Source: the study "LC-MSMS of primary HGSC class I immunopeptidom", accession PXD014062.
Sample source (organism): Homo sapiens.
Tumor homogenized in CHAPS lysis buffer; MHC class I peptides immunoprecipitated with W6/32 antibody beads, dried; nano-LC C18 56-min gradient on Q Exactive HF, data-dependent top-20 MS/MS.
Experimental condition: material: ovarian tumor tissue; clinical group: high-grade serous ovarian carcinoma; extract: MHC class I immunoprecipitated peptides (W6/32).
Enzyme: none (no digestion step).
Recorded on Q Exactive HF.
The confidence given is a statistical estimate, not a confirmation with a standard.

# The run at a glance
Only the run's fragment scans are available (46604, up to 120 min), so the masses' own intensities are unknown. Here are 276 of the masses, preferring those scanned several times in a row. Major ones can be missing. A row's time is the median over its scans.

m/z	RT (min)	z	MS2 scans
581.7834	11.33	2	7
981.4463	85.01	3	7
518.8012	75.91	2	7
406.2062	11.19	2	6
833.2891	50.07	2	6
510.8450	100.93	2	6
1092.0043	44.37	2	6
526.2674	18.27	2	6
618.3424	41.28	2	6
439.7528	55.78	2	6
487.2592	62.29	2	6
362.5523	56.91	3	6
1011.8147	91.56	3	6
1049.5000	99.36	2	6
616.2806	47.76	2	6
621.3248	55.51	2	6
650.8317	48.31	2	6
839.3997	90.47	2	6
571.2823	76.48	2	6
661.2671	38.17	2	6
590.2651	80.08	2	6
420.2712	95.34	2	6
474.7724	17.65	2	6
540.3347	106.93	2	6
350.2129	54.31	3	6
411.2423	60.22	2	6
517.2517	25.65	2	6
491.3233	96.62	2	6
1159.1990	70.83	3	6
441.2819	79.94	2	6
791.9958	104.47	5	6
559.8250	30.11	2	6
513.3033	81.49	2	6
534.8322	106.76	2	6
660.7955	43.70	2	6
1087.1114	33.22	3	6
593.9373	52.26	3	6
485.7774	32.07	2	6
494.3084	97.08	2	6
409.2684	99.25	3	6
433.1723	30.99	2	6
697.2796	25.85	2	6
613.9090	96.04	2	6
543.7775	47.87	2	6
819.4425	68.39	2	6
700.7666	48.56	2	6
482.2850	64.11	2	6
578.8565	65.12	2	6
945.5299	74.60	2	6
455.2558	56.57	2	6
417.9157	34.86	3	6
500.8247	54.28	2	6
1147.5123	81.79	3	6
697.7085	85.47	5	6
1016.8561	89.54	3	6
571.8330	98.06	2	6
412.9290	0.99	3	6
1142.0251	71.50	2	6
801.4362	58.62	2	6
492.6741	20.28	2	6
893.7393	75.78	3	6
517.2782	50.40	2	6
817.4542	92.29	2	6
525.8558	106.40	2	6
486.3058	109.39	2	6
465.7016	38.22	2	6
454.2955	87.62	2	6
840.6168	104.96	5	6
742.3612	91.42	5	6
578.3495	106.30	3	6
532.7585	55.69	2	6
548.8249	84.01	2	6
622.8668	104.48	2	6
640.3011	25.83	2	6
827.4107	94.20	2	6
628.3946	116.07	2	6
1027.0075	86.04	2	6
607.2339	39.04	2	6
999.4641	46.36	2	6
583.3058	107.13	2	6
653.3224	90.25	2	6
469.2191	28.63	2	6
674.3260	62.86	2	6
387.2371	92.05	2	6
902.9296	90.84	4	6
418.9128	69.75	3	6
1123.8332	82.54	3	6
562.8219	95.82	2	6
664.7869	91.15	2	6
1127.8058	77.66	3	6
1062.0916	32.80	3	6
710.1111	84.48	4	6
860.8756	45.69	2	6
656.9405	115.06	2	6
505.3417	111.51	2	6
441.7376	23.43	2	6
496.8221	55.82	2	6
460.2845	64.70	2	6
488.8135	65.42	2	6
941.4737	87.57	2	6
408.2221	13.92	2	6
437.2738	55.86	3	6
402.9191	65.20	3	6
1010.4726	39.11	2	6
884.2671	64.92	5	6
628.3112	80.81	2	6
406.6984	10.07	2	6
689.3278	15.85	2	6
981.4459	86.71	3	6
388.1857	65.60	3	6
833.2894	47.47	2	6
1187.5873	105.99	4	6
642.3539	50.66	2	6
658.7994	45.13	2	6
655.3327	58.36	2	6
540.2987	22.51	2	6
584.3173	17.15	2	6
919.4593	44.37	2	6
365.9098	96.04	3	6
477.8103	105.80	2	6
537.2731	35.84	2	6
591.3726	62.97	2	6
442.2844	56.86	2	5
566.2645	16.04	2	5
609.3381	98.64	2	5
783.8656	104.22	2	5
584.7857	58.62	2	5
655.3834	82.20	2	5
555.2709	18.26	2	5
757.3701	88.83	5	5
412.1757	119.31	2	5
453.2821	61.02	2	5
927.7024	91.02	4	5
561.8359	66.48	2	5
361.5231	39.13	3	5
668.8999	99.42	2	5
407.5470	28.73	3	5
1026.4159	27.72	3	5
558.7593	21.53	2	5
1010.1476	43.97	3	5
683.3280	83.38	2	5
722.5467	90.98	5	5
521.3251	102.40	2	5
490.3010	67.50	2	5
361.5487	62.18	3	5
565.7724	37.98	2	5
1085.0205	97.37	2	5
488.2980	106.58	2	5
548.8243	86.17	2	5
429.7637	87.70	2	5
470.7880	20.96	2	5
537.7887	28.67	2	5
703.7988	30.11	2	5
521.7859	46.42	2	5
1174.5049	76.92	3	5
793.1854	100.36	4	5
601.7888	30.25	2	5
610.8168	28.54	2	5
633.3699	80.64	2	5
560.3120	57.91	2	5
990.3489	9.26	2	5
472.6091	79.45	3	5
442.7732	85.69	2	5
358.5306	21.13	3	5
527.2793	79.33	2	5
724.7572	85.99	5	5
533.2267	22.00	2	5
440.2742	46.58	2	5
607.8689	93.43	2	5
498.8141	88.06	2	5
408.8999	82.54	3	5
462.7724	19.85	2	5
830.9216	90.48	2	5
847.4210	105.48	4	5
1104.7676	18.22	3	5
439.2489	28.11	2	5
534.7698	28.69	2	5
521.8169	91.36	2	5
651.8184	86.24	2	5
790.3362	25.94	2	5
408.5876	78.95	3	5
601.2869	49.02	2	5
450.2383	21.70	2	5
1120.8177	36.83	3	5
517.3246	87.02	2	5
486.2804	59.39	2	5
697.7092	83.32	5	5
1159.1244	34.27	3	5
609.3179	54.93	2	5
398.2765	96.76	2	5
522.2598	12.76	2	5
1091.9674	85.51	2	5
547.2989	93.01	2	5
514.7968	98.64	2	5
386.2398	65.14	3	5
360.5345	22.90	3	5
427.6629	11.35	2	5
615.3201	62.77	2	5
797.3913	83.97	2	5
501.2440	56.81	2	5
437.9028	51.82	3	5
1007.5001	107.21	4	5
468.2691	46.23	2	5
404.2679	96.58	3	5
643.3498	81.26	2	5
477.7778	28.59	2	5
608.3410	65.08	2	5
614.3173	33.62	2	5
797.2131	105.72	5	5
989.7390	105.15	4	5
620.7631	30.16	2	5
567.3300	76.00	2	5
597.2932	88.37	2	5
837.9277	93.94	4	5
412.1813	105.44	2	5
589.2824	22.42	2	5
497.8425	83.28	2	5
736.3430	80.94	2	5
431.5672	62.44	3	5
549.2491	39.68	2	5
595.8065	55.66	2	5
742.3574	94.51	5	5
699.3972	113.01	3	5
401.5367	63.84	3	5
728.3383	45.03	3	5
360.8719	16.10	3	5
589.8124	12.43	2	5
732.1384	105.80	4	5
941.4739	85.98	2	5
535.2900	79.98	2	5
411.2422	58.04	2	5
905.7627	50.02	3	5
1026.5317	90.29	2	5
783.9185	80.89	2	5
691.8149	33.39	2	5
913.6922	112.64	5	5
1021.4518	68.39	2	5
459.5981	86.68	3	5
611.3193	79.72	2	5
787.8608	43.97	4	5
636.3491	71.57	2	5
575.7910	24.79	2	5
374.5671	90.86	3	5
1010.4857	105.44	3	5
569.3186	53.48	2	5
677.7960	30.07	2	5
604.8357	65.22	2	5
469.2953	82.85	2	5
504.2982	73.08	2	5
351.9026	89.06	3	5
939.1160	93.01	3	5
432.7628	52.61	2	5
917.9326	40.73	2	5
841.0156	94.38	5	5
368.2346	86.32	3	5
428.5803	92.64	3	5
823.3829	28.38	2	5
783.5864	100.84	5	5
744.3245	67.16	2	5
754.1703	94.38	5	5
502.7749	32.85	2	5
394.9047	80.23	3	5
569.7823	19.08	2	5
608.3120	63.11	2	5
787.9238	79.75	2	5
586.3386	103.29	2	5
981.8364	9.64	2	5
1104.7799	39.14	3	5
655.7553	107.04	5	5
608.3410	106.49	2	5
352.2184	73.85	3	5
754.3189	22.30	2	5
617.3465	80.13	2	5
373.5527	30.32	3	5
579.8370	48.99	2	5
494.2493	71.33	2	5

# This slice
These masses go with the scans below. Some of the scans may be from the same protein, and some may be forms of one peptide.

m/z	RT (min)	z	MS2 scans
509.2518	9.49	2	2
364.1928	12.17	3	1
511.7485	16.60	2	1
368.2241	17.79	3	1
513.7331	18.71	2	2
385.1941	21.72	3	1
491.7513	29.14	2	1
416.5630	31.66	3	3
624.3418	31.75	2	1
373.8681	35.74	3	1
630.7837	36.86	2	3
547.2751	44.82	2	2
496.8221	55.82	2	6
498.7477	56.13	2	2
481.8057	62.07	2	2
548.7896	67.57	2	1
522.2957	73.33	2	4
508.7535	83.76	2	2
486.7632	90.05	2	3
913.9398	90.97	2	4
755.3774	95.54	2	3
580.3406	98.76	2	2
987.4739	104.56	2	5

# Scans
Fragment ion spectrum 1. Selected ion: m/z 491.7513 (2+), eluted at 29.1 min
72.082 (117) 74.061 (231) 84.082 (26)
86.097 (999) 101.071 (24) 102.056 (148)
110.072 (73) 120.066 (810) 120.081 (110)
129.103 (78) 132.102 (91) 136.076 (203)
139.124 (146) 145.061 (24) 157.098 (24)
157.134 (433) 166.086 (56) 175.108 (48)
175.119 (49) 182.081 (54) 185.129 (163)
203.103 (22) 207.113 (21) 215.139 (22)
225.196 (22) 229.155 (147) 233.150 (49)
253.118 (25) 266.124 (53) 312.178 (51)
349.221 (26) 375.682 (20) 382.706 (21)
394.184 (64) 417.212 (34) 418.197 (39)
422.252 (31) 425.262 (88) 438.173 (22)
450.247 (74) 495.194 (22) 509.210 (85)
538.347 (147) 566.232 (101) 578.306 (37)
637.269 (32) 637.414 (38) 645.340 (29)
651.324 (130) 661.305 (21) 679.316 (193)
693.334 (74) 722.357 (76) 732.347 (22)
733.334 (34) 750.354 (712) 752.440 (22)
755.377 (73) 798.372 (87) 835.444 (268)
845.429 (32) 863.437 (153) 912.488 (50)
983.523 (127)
Peak assignments: 120.066 (y1), 233.150 (y2), 798.372 (y8), 185.129 (b2), 450.247 (b5), 578.306 (b6), 693.334 (b7), 750.354 (b8), 375.682 (b8 2+), 863.437 (b9), 102.056 (y1-H2O), 215.139 (y2-H2O), 732.347 (b8-H2O), 733.334 (b8-NH3), 845.429 (b9-H2O), 157.134 (a2), 422.252 (a5), 722.357 (a8), 835.444 (a9), 266.124 (int HQ), 394.184 (int AGHQ), 438.173 (int GHQD), 74.061 (imm. T), 86.097 (imm. L/I), 101.071 (imm. Q), 110.072 (imm. H)
Ranking:
1. ALAGHQDGIT 0.99
Source protein: DDB1- and CUL4-associated factor 11 (DCAF11, Q8TEB1)

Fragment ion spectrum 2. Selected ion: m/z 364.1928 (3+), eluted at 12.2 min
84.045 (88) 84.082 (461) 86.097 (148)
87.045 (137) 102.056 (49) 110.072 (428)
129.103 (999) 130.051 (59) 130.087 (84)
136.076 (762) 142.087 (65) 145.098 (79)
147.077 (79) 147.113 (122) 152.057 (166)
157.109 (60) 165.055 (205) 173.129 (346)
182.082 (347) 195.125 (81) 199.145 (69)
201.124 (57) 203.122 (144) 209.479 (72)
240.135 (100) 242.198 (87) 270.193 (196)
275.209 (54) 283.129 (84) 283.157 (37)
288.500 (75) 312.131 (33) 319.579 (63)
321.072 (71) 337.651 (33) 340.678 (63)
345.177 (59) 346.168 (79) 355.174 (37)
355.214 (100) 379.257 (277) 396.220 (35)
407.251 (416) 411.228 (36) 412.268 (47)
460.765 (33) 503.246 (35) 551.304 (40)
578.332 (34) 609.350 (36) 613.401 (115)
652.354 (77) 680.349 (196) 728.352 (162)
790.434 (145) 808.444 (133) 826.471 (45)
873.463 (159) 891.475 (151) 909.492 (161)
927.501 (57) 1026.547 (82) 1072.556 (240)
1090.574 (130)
Peak assignments: 182.082 (y1), 283.129 (y2), 411.228 (y3), 270.193 (b2), 407.251 (b3), 551.304 (b5), 680.349 (b6), 340.678 (b6 2+), 808.444 (b7), 909.492 (b8), 195.125 (b3-H2O 2+), 790.434 (b7-H2O), 891.475 (b8-H2O), 242.198 (a2), 379.257 (a3), 652.354 (a6), 1090.574 (parent), 84.045 (imm. E-H2O), 84.082 (imm. K-NH3), 86.097 (imm. L/I), 102.056 (imm. E), 110.072 (imm. H), 136.076 (imm. Y)
Ranking:
1. RIHSGEKTY 0.99
Source protein: Zinc finger protein 808 (ZNF808, Q8N4W9) (or a close relative)

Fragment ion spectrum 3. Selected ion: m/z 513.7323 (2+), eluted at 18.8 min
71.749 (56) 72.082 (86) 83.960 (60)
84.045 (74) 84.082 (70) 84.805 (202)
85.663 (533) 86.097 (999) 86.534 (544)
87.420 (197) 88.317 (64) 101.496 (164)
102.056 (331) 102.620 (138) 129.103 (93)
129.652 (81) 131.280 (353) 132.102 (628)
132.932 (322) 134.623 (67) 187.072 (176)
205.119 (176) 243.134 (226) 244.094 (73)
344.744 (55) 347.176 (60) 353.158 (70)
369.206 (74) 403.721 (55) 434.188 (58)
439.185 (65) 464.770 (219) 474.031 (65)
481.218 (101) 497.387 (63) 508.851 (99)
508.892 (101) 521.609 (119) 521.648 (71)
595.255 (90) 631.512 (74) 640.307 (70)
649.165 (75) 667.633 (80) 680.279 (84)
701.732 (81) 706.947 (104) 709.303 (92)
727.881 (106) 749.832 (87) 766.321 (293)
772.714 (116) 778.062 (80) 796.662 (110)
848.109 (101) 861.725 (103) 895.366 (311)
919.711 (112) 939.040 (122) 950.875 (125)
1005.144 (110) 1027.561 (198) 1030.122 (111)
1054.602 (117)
Peak assignments: 132.102 (y1), 353.158 (b3), 481.218 (b4), 595.255 (b6), 709.303 (b8), 766.321 (b9), 895.366 (b10), 243.134 (y2-H2O), 439.185 (b10-H2O 2+), 244.094 (int GGE), 84.045 (imm. E-H2O), 86.097 (imm. L/I), 102.056 (imm. E)
Ranking:
1. SQHQGGGGGEL 0.99
Source protein: Catenin alpha-1 (CTNNA1, P35221)

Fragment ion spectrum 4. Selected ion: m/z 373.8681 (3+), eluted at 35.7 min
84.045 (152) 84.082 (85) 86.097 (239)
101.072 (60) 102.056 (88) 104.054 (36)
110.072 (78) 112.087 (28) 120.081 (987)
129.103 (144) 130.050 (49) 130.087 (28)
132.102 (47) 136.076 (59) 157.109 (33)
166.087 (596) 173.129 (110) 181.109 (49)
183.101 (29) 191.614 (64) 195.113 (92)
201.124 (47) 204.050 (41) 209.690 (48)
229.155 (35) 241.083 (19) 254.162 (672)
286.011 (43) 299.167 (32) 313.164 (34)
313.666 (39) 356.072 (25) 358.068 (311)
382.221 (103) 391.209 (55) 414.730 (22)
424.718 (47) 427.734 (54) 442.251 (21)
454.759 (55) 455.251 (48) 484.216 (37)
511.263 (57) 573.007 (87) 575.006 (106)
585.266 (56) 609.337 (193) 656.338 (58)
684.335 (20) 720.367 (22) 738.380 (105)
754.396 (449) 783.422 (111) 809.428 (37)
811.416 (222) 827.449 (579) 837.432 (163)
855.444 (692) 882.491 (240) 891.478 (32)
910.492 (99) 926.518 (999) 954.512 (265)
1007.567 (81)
Peak assignments: 166.087 (y1), 609.337 (y5), 738.380 (y6), 254.162 (b2), 382.221 (b3), 191.614 (b3 2+), 511.263 (b4), 754.396 (b6), 855.444 (b7), 954.512 (b8), 720.367 (y6-H2O), 424.718 (y7-H2O 2+), 183.101 (b3-NH3 2+), 837.432 (b7-H2O), 827.449 (a7), 926.518 (a8), 173.129 (int TV-CO), 201.124 (int TV), 84.045 (imm. E-H2O), 101.072 (imm. Q), 102.056 (imm. E), 112.087 (imm. R-NH3), 120.081 (imm. F)
Ranking:
1. RPQESRTVF 0.99
Source protein: Serine/threonine-protein kinase MRCK alpha (CDC42BPA, Q5VT25)

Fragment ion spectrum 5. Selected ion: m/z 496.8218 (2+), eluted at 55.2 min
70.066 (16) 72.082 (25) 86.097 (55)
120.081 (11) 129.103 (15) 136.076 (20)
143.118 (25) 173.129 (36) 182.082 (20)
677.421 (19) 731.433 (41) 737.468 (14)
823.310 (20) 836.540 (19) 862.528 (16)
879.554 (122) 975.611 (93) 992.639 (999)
Peak assignments: 737.468 (y7), 836.540 (y8), 677.421 (b6), 731.433 (b7-NH3), 992.639 (parent), 70.066 (imm. P), 72.082 (imm. V), 86.097 (imm. L/I)
Ranking:
1. RVAPPRALL 0.90
Source protein: Rab11 family-interacting protein 5 (RAB11FIP5, Q9BXF6)

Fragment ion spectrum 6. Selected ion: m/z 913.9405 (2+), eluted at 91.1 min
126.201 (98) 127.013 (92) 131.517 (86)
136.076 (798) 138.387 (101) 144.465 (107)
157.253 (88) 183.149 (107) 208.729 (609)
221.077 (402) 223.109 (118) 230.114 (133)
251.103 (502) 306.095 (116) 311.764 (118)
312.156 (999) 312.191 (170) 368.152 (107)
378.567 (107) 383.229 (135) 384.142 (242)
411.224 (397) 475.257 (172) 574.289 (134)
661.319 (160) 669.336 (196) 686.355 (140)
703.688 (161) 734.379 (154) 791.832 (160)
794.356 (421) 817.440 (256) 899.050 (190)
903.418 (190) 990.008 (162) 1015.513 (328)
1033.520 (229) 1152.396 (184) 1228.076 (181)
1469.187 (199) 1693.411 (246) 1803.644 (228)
Peak assignments: 221.077 (y2), 384.142 (y3), 794.356 (y7), 230.114 (b2), 817.440 (b7), 1033.520 (b9), 686.355 (b6-H2O), 1015.513 (b9-H2O), 312.156 (int PVD), 312.191 (int TPI), 411.224 (int PVDV), 475.257 (int PITY), 574.289 (int PVDVY), 661.319 (int PVDVYS), 136.076 (imm. Y)
Ranking:
1. QTPITYLSEPVDVYSD 0.90
Source protein: Transcription elongation factor 1 homolog (ELOF1, P60002)

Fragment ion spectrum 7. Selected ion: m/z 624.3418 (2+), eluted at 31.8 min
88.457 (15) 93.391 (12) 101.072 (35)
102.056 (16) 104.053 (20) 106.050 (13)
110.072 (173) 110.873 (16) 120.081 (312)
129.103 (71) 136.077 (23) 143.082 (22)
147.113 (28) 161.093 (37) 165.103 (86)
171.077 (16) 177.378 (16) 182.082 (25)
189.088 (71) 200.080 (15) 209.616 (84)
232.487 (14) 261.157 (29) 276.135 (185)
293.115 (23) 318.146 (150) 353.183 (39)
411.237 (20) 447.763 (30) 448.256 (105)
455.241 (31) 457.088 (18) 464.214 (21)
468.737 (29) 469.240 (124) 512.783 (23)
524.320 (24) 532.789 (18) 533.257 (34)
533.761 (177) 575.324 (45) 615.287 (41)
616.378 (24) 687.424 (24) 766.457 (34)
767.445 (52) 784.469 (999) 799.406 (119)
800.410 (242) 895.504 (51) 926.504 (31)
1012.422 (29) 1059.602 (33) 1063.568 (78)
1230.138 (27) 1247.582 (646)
Peak assignments: 147.113 (y1), 261.157 (y2), 616.378 (y5), 687.424 (y6), 784.469 (y7), 1059.602 (y9), 189.088 (b2), 464.214 (b4), 129.103 (y1-H2O), 767.445 (y7-NH3), 895.504 (y8-NH3), 448.256 (y8-NH3 2+), 171.077 (b2-H2O), 318.146 (b3-H2O), 615.287 (b6-NH3), 161.093 (a2), 276.135 (int FQ), 411.237 (int PANK), 524.320 (int PANKL), 101.072 (imm. Q), 120.081 (imm. F)
Ranking:
1. STFQPANKLNK 0.99
Source protein: Ankyrin repeat and KH domain-containing protein 1 (ANKHD1, Q8IWZ3)

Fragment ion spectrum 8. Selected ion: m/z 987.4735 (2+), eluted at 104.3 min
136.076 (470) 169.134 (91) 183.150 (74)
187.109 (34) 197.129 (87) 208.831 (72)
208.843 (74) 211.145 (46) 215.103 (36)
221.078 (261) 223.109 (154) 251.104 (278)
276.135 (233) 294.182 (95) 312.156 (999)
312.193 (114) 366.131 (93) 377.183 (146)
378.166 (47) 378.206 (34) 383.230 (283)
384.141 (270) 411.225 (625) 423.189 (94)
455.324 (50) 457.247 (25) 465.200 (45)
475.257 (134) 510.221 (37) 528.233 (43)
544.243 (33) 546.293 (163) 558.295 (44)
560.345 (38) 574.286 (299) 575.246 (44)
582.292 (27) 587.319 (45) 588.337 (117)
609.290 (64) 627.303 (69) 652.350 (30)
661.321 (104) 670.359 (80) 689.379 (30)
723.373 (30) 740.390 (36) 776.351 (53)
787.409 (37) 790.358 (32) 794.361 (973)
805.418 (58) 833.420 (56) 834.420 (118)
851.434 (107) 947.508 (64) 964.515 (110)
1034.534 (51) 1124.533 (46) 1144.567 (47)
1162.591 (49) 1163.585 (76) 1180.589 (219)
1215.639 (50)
Compared with scan 6, the neutral mass is about 147.07 Da heavier. Recurring here: scan 6's y2, y3 and y7. Moved by the same mass: scan 6's b2 to 377.183 (b3 here), b7 to 964.515 (b8 here), b9 to 1180.589 (b10 here).
Peak assignments: 221.078 (y2), 384.141 (y3), 794.361 (y7), 276.135 (b2), 377.183 (b3), 587.319 (b5), 851.434 (b7), 964.515 (b8), 1180.589 (b10), 366.131 (y3-H2O), 465.200 (y4-H2O), 776.351 (y7-H2O), 670.359 (b6-H2O), 833.420 (b7-H2O), 1162.591 (b10-H2O), 169.134 (int PV-CO), 183.150 (int PI-CO), 187.109 (int VD-CO), 197.129 (int PV), 211.145 (int PI), 215.103 (int VD), 223.109 (int YS-CO), 251.104 (int YS), 294.182 (int TPI-H2O), 312.156 (int PVD), 312.193 (int TPI), 378.166 (int DVY), 378.206 (int ITY), 411.225 (int PVDV), 475.257 (int PITY), 574.286 (int PVDVY), 588.337 (int PITYL), 661.321 (int PVDVYS), 136.076 (imm. Y)
Ranking:
1. FQTPITYLSEPVDVYSD 0.99
Source protein: Transcription elongation factor 1 homolog (ELOF1, P60002)

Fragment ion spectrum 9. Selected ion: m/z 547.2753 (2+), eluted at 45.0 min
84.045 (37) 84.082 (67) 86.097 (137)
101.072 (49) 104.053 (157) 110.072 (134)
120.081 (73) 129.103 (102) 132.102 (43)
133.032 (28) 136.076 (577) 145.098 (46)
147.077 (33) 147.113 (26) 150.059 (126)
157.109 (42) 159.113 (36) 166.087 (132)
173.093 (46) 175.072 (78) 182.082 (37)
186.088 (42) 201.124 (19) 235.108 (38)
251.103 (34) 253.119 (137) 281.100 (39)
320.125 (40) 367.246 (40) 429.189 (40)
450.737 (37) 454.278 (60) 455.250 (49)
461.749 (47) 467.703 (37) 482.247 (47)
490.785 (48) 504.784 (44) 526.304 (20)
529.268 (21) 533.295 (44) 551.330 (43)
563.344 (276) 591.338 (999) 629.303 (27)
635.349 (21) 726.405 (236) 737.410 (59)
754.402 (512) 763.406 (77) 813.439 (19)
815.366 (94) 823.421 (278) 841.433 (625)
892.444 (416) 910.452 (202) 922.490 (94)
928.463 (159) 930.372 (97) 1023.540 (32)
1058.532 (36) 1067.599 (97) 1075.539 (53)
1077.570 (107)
Peak assignments: 166.087 (y1), 253.119 (y2), 367.246 (b3), 454.278 (b4), 591.338 (b5), 754.402 (b6), 841.433 (b7), 928.463 (b8), 235.108 (y2-H2O), 823.421 (b7-H2O), 910.452 (b8-H2O), 563.344 (a5), 726.405 (a6), 813.439 (a7), 147.077 (int SS-CO), 175.072 (int SS), 201.124 (int LS), 251.103 (int YS), 86.097 (imm. L/I), 110.072 (imm. H), 120.081 (imm. F), 136.076 (imm. Y)
Ranking:
1. RPLSHYSSF 0.99
Source protein: CXXC-type zinc finger protein 5 (CXXC5, Q7LFL8)

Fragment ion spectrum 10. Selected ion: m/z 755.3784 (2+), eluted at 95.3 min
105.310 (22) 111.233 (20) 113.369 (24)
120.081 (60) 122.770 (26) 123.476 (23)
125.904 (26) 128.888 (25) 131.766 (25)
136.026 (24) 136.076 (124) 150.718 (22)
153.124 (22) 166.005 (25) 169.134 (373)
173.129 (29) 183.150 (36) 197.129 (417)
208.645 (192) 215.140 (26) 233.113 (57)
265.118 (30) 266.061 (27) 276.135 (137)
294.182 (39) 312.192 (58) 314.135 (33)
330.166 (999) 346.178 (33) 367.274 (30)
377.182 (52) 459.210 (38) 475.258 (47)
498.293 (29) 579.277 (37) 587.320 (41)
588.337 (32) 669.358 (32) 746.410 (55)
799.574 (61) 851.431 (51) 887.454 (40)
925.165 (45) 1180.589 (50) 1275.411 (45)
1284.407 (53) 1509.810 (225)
Compared with scan 8, the neutral mass is about 464.19 Da lighter. The peaks in common include that scan's b2, b3, b5, b7 and b10. Moved by the same mass: that scan's y7 to 330.166 (y3 here).
Peak assignments: 233.113 (y2), 330.166 (y3), 459.210 (y4), 276.135 (b2), 377.182 (b3), 587.320 (b5), 851.431 (b7), 1180.589 (b10), 169.134 (int PV-CO), 197.129 (int PV), 215.140 (int IT), 265.118 (int TY), 294.182 (int TPI-H2O), 312.192 (int TPI), 314.135 (int SEP), 475.258 (int PITY), 588.337 (int PITYL), 120.081 (imm. F), 136.076 (imm. Y)
Ranking:
1. FQTPITYLSEPVD 0.99
Source protein: Transcription elongation factor 1 homolog (ELOF1, P60002)

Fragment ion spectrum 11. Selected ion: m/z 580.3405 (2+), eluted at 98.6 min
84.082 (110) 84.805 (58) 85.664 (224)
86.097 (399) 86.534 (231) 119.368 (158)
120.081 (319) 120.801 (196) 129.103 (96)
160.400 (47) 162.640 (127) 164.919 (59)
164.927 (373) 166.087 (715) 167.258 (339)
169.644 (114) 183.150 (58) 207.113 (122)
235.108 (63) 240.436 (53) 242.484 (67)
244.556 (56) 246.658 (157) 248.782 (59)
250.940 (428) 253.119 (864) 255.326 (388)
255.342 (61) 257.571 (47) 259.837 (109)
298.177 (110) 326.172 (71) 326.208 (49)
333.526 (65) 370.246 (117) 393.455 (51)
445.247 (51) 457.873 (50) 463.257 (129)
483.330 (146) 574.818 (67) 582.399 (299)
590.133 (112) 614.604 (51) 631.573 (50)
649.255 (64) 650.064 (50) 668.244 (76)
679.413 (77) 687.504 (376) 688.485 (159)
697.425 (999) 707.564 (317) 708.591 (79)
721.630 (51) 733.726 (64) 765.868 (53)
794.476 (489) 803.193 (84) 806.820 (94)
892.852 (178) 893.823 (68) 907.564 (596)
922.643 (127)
Peak assignments: 166.087 (y1), 253.119 (y2), 463.257 (y4), 370.246 (b3), 483.330 (b4), 582.399 (b5), 697.425 (b6), 794.476 (b7), 907.564 (b8), 235.108 (y2-H2O), 445.247 (y4-H2O), 679.413 (b6-H2O), 298.177 (int PLS), 326.172 (int DPL), 84.082 (imm. K-NH3), 86.097 (imm. L/I), 120.081 (imm. F)
Ranking:
1. KQIIVDPLSF 0.99
Source protein: Catenin alpha-1 (CTNNA1, P35221)

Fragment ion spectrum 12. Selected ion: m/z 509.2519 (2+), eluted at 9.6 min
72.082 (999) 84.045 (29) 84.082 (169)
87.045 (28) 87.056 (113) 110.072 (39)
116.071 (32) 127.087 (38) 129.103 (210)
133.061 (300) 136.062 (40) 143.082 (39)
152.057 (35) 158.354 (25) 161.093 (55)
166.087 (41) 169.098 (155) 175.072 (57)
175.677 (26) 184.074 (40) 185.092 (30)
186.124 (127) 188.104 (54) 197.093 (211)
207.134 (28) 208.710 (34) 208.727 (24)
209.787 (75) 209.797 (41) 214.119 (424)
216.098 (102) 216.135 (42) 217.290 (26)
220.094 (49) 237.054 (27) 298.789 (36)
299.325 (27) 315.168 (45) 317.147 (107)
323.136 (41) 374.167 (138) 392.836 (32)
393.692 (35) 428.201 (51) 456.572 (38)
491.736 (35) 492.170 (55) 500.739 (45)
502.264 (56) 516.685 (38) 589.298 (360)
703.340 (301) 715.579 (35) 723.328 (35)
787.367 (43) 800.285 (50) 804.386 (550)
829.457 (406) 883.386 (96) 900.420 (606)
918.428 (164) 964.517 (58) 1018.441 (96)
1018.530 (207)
Peak assignments: 133.061 (y1), 220.094 (y2), 317.147 (y3), 374.167 (y4), 502.264 (y5), 589.298 (y6), 703.340 (y7), 804.386 (y8), 918.428 (y9), 214.119 (b2), 315.168 (b3), 787.367 (y8-NH3), 393.692 (y8-H2O 2+), 900.420 (y9-H2O), 197.093 (b2-NH3), 186.124 (a2), 500.739 (parent-NH3 2+), 185.092 (int PS), 188.104 (int NT-CO), 216.098 (int NT), 216.135 (int SK), 72.082 (imm. V), 84.082 (imm. K-NH3), 87.056 (imm. N)
Ranking:
1. VNTNSKGPSN 0.99
Source protein: Catenin alpha-1 (CTNNA1, P35221)

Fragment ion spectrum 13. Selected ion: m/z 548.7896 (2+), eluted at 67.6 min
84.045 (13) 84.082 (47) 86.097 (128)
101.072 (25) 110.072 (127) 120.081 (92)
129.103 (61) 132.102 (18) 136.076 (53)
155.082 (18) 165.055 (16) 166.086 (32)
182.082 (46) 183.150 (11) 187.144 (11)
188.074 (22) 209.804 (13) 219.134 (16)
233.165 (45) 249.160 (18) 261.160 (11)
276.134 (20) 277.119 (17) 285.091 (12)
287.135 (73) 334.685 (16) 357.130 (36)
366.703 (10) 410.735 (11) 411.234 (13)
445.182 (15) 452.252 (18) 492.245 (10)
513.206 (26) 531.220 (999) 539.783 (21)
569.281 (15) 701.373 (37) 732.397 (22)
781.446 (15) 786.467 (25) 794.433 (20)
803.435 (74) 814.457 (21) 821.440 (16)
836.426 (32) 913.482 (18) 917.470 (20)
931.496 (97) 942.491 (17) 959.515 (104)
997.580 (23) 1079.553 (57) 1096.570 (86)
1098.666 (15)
Peak assignments: 166.086 (y1), 959.515 (y8), 732.397 (b6), 366.703 (b6 2+), 803.435 (b7), 931.496 (b8), 276.134 (y2-H2O), 277.119 (y2-NH3), 942.491 (y8-NH3), 913.482 (b8-H2O), 539.783 (parent-H2O 2+), 1096.570 (parent), 84.045 (imm. Q-NH3), 86.097 (imm. L/I), 101.072 (imm. Q), 110.072 (imm. H), 120.081 (imm. F)
Ranking:
1. HPRLPMAQF 0.98
Source protein: Ankyrin repeat and KH domain-containing protein 1 (ANKHD1, Q8IWZ3)

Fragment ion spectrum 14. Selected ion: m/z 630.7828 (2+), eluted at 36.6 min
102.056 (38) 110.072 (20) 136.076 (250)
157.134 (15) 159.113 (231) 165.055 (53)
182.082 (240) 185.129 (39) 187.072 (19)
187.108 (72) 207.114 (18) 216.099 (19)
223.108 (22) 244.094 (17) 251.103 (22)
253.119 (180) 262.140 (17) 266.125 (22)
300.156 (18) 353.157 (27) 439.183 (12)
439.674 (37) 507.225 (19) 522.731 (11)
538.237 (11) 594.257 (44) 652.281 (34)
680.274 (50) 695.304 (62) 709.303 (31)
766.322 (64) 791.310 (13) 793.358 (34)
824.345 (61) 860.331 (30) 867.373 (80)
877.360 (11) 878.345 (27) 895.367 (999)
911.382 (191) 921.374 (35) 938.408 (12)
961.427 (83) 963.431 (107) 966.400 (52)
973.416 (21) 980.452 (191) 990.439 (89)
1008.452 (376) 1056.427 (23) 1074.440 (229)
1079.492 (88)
Compared with scan 3, the neutral mass is about 234.10 Da heavier. The peaks in common include that scan's b3, b8, b9 and b10.
Peak assignments: 182.082 (y1), 253.119 (y2), 216.099 (b2), 353.157 (b3), 538.237 (b5), 652.281 (b7), 709.303 (b8), 766.322 (b9), 895.367 (b10), 1008.452 (b11), 1079.492 (b12), 877.360 (b10-H2O), 878.345 (b10-NH3), 439.183 (b10-H2O 2+), 439.674 (b10-NH3 2+), 990.439 (b11-H2O), 867.373 (a10), 980.452 (a11), 157.134 (int LA-CO), 185.129 (int LA), 187.072 (int GE), 244.094 (int GGE), 266.125 (int QH), 300.156 (int GEL), 102.056 (imm. E), 110.072 (imm. H), 136.076 (imm. Y)
Ranking:
1. SQHQGGGGGELAY 0.99
Source protein: Catenin alpha-1 (CTNNA1, P35221)
Probably co-isolated: SVYSETSNMDK (2+), giving 187.108 (b2), 262.140 (y2), 507.225 (y4), 594.257 (y5), 695.304 (y6), 824.345 (y7), 911.382 (y8), 1074.440 (y9)

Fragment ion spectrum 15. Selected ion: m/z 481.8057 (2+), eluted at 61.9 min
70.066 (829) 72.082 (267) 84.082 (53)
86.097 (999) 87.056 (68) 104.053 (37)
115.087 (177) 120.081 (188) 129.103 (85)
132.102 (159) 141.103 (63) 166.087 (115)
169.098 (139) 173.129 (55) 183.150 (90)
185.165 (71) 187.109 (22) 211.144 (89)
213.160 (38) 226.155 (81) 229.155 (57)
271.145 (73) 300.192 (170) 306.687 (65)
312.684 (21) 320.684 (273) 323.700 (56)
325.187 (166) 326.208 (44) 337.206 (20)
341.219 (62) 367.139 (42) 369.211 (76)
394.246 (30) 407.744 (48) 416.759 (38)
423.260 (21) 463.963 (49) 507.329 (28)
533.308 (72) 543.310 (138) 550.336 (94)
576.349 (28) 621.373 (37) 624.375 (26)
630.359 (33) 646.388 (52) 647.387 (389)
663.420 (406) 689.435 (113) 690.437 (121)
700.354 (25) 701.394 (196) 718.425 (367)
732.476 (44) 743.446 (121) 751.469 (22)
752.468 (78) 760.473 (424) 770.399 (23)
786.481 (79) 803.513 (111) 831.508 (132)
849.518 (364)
Peak assignments: 132.102 (y1), 300.192 (y3), 624.375 (y6), 752.468 (y7), 849.518 (y8), 211.144 (b2), 663.420 (b6), 760.473 (b7), 831.508 (b8), 646.388 (b6-NH3), 323.700 (b6-NH3 2+), 743.446 (b7-NH3), 407.744 (b8-NH3 2+), 183.150 (a2), 732.476 (a7), 803.513 (a8), 141.103 (int PA-CO), 169.098 (int PA), 226.155 (int PK), 325.187 (int PLN), 550.336 (int PKPLN), 647.387 (int PKPLNP), 70.066 (imm. P), 84.082 (imm. K-NH3), 86.097 (imm. L/I), 87.056 (imm. N)
Ranking:
1. IPKPLNPAL 0.95
Source protein: Apoptosis inducing factor BLCAP (BLCAP, P62952)

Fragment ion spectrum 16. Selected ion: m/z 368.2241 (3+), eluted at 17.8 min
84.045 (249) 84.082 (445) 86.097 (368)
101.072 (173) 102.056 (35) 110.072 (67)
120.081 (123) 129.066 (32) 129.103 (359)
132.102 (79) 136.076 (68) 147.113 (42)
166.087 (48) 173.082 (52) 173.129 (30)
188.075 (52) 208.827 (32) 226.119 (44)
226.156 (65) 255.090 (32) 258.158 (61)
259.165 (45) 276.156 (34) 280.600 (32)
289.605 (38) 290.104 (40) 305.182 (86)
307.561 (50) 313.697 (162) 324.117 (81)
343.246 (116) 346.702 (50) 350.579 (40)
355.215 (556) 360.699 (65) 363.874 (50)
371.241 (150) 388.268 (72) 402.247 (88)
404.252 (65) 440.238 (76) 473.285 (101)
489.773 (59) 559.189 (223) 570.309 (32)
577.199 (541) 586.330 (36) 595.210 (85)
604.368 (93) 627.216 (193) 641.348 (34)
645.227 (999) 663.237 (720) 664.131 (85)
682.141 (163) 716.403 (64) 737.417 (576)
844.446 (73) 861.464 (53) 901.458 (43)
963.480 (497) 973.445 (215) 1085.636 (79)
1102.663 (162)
Peak assignments: 147.113 (y1), 276.156 (y2), 404.252 (y3), 604.368 (y5), 258.158 (b2), 371.241 (b3), 586.330 (b5), 129.103 (y1-H2O), 343.246 (a3), 1102.663 (parent), 84.045 (imm. E-H2O), 84.082 (imm. K-NH3), 86.097 (imm. L/I), 101.072 (imm. Q), 102.056 (imm. E)
Ranking:
1. RTIQSLKEK 0.90
Source protein: OTU domain-containing protein 4 (OTUD4, Q01804)

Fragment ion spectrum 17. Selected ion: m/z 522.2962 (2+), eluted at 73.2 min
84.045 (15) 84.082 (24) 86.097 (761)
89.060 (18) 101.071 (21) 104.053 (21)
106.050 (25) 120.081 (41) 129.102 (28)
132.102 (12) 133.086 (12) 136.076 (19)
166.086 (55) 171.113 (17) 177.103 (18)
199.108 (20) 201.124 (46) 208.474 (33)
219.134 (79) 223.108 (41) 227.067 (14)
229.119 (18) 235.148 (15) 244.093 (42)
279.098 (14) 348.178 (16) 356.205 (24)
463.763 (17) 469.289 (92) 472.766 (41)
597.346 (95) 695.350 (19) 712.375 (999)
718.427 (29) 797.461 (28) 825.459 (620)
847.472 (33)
Peak assignments: 106.050 (y1), 219.134 (y2), 356.205 (b3), 469.289 (b4), 235.148 (b4 2+), 597.346 (b5), 712.375 (b6), 825.459 (b7), 201.124 (y2-H2O), 695.350 (b6-NH3), 348.178 (b6-NH3 2+), 797.461 (a7), 229.119 (int DL), 244.093 (int QD), 84.045 (imm. Q-NH3), 86.097 (imm. L/I), 101.071 (imm. Q)
Ranking:
1. RQALQDLLS 0.99
Source protein: Catenin alpha-1 (CTNNA1, P35221) (or a close relative)

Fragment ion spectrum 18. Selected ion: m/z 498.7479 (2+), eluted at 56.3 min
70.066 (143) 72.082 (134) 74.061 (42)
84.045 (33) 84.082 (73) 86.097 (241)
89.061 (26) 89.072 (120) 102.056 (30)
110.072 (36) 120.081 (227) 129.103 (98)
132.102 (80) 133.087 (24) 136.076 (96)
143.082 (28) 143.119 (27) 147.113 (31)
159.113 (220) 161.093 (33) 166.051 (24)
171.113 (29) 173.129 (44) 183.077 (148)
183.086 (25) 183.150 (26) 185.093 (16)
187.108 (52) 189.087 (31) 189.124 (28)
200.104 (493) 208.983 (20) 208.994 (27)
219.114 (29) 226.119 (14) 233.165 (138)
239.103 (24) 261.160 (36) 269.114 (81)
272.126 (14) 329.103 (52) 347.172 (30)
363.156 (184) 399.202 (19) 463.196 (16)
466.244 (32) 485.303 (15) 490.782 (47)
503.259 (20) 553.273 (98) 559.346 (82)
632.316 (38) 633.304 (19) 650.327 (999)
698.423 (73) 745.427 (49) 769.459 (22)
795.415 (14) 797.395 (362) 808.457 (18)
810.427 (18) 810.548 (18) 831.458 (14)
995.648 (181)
Peak assignments: 466.244 (y4), 553.273 (y5), 650.327 (y6), 797.395 (y7), 399.202 (y7 2+), 200.104 (b2), 347.172 (b3), 632.316 (y6-H2O), 633.304 (y6-NH3), 183.077 (b2-NH3), 185.093 (int PS), 272.126 (int PSS), 70.066 (imm. P), 84.045 (imm. Q-NH3), 120.081 (imm. F)
Ranking:
1. AQFPSSGRF 0.98
Source protein: Cleavage stimulation factor subunit 3 (CSTF3, Q12996)

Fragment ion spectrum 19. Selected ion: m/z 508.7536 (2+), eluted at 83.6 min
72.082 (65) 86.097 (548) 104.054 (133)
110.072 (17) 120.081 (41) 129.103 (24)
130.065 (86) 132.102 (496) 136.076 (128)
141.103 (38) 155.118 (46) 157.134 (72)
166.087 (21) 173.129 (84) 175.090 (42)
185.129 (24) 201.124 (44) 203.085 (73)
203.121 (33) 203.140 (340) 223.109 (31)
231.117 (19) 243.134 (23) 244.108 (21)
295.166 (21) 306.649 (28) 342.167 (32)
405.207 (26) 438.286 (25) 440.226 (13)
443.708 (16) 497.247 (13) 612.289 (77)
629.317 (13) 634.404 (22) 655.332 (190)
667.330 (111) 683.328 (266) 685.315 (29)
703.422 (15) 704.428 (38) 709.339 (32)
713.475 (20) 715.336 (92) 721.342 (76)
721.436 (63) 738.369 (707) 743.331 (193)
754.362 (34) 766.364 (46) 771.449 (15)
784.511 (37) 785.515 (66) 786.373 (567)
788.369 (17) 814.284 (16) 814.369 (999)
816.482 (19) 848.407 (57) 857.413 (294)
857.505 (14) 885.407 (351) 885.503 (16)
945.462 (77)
Peak assignments: 132.102 (y1), 203.140 (y2), 848.407 (y7), 945.462 (y8), 440.226 (b4), 497.247 (b5), 683.328 (b6), 342.167 (b6 2+), 814.369 (b7), 885.407 (b8), 185.129 (y2-H2O), 141.103 (a2), 655.332 (a6), 786.373 (a7), 857.413 (a8), 175.090 (int MA-CO), 203.085 (int MA), 244.108 (int GW), 612.289 (int PDRGW), 743.331 (int PDRGWM), 86.097 (imm. L/I), 104.054 (imm. M)
Ranking:
1. APDRGWMAL 0.99
Source protein: GPI-anchor transamidase component GPAA1 (GPAA1, O43292)

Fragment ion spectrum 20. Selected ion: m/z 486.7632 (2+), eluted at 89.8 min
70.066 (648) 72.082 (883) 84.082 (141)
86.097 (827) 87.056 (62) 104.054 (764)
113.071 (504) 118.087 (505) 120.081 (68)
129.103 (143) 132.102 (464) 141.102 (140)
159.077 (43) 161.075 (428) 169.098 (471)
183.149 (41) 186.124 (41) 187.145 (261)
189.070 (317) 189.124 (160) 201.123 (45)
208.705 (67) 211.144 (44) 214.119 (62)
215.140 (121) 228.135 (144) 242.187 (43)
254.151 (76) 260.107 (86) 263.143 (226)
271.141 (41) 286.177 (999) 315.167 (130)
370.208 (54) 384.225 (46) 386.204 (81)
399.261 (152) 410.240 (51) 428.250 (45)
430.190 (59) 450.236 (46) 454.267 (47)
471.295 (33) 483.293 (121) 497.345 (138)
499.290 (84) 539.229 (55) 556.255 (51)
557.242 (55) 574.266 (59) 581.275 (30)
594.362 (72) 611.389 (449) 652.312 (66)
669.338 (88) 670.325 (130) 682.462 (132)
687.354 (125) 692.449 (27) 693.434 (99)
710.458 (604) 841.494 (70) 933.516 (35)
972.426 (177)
Peak assignments: 118.087 (y1), 189.124 (y2), 286.177 (y3), 399.261 (y4), 189.070 (b2), 260.107 (b3), 574.266 (b6), 687.354 (b7), 556.255 (b6-H2O), 557.242 (b6-NH3), 669.338 (b7-H2O), 670.325 (b7-NH3), 161.075 (a2), 141.102 (int PA-CO), 159.077 (int AS), 169.098 (int PA), 183.149 (int LP-CO), 201.123 (int SL), 211.144 (int LP), 228.135 (int LN), 315.167 (int SLN), 386.204 (int ASLN), 428.250 (int SLNL), 70.066 (imm. P), 72.082 (imm. V), 86.097 (imm. L/I), 87.056 (imm. N), 104.054 (imm. M)
Ranking:
1. GMASLNLPAV 0.98
Source protein: Catenin alpha-1 (CTNNA1, P35221)
Probably co-isolated: KVLGVNVML (2+), giving 132.102 (y1), 263.143 (y2), 497.345 (b5), 611.389 (b6), 710.458 (b7), 841.494 (b8)

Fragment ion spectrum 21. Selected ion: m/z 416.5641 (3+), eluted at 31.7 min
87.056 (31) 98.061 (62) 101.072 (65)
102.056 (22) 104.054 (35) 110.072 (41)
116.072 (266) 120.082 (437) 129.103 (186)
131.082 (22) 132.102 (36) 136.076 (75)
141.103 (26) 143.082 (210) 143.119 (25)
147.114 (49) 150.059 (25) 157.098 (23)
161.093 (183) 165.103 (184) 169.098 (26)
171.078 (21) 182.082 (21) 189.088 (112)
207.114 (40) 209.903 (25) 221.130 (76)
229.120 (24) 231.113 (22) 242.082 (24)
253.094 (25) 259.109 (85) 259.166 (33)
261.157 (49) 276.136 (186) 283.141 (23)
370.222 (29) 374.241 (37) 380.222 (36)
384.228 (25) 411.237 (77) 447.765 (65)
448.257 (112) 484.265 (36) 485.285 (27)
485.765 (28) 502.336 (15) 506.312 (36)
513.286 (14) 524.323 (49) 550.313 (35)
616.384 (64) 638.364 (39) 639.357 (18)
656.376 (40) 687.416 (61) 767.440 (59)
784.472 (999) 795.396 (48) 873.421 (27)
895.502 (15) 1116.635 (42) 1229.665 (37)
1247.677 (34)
Same neutral mass as scan 7, in a different charge state and at about the same time. The peaks in common include that scan's b2, y1, y2, y5, y6 and y7.
Peak assignments: 147.114 (y1), 261.157 (y2), 131.082 (y2 2+), 374.241 (y3), 502.336 (y4), 616.384 (y5), 687.416 (y6), 784.472 (y7), 189.088 (b2), 129.103 (y1-H2O), 767.440 (y7-NH3), 384.228 (y7-NH3 2+), 895.502 (y8-NH3), 448.257 (y8-NH3 2+), 171.078 (b2-H2O), 161.093 (a2), 1247.677 (parent), 141.103 (int PA-CO), 169.098 (int PA), 276.136 (int FQ), 283.141 (int PAN), 411.237 (int PANK), 524.323 (int PANKL), 638.364 (int PANKLN), 87.056 (imm. N), 101.072 (imm. Q), 120.082 (imm. F)
Ranking:
1. STFQPANKLNK 0.99
Source protein: Ankyrin repeat and KH domain-containing protein 1 (ANKHD1, Q8IWZ3)

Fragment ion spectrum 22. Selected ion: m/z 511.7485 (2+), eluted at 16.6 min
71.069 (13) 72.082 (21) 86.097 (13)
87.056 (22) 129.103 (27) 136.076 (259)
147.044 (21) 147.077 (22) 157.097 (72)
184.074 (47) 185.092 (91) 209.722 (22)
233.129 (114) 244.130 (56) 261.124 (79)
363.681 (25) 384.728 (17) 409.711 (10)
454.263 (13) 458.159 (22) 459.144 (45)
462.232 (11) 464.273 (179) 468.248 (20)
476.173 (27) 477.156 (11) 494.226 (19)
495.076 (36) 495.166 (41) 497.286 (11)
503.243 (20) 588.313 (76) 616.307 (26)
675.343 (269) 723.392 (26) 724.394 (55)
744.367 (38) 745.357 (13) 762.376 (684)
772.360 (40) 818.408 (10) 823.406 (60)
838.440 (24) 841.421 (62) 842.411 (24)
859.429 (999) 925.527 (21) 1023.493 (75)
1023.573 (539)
Peak assignments: 147.077 (y1), 244.130 (y2), 588.313 (y5), 675.343 (y6), 762.376 (y7), 859.429 (y8), 261.124 (b2), 744.367 (y7-H2O), 841.421 (y8-H2O), 233.129 (a2), 157.097 (int PS-CO), 185.092 (int PS), 616.307 (int PSSSRT), 136.076 (imm. Y)
Ranking:
1. YPSSSRTPQ 0.99
Source protein: Serine/arginine repetitive matrix protein 2 (SRRM2, Q9UQ35)

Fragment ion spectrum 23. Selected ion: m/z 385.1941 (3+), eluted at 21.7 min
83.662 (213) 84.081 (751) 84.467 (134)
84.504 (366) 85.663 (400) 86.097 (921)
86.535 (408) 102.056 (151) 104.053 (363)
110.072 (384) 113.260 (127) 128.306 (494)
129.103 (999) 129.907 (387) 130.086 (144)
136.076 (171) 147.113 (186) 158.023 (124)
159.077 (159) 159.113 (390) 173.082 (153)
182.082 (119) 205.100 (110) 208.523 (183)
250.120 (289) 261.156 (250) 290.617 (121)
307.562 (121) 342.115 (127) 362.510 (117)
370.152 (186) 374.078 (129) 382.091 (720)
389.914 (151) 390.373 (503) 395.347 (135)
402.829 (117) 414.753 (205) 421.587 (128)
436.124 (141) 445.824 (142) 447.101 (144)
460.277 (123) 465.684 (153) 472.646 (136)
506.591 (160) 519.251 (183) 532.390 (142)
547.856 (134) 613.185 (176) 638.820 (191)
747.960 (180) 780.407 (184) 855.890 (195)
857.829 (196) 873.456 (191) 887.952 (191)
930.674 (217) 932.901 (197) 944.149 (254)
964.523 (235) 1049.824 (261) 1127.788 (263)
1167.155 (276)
Peak assignments: no assignments
Ranking: none found

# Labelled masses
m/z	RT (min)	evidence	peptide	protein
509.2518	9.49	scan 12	VNTNSKGPSN	CTNNA1
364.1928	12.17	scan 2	RIHSGEKTY	ZNF808 (or a close relative)
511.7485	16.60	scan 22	YPSSSRTPQ	SRRM2
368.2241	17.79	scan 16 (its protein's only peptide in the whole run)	RTIQSLKEK	OTUD4 (rests on one peptide)
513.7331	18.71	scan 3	SQHQGGGGGEL	CTNNA1
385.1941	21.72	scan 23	unlabelled	-
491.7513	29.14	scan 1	ALAGHQDGIT	DCAF11
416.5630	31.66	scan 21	STFQPANKLNK	ANKHD1
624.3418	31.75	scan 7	STFQPANKLNK	ANKHD1
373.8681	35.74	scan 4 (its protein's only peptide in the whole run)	RPQESRTVF	CDC42BPA (rests on one peptide)
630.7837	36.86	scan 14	SQHQGGGGGELAY	CTNNA1
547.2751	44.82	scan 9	RPLSHYSSF	CXXC5
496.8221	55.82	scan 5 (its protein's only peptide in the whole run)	RVAPPRALL	RAB11FIP5 (rests on one peptide)
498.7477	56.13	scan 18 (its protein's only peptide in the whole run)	AQFPSSGRF	CSTF3 (rests on one peptide)
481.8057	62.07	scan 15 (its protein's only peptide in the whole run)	IPKPLNPAL	BLCAP (rests on one peptide)
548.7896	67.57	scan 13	HPRLPMAQF	ANKHD1
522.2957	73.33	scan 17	RQALQDLLS	CTNNA1 (or a close relative)
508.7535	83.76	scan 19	APDRGWMAL	GPAA1
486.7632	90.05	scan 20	GMASLNLPAV	CTNNA1
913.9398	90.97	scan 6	QTPITYLSEPVDVYSD	ELOF1
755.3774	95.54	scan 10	FQTPITYLSEPVD	ELOF1
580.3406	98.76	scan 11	KQIIVDPLSF	CTNNA1
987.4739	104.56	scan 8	FQTPITYLSEPVDVYSD	ELOF1

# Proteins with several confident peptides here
- Scans 3, 11, 12, 14, 17 and 20: 6 peptides of Catenin alpha-1 (CTNNA1, P35221). These scans cover residues 40-49, 268-280, 287-296, 341-349 and 848-857 of its 906 residues. 1 of the peptides could also come from a close relative.
- Scans 6, 8 and 10: 3 peptides of Transcription elongation factor 1 homolog (ELOF1, P60002). These scans cover residues 57-73 of its 83 residues.
- Scans 7, 13 and 21: 2 peptides of Ankyrin repeat and KH domain-containing protein 1 (ANKHD1, Q8IWZ3). These scans cover residues 1823-1833 and 1869-1877 of its 2542 residues.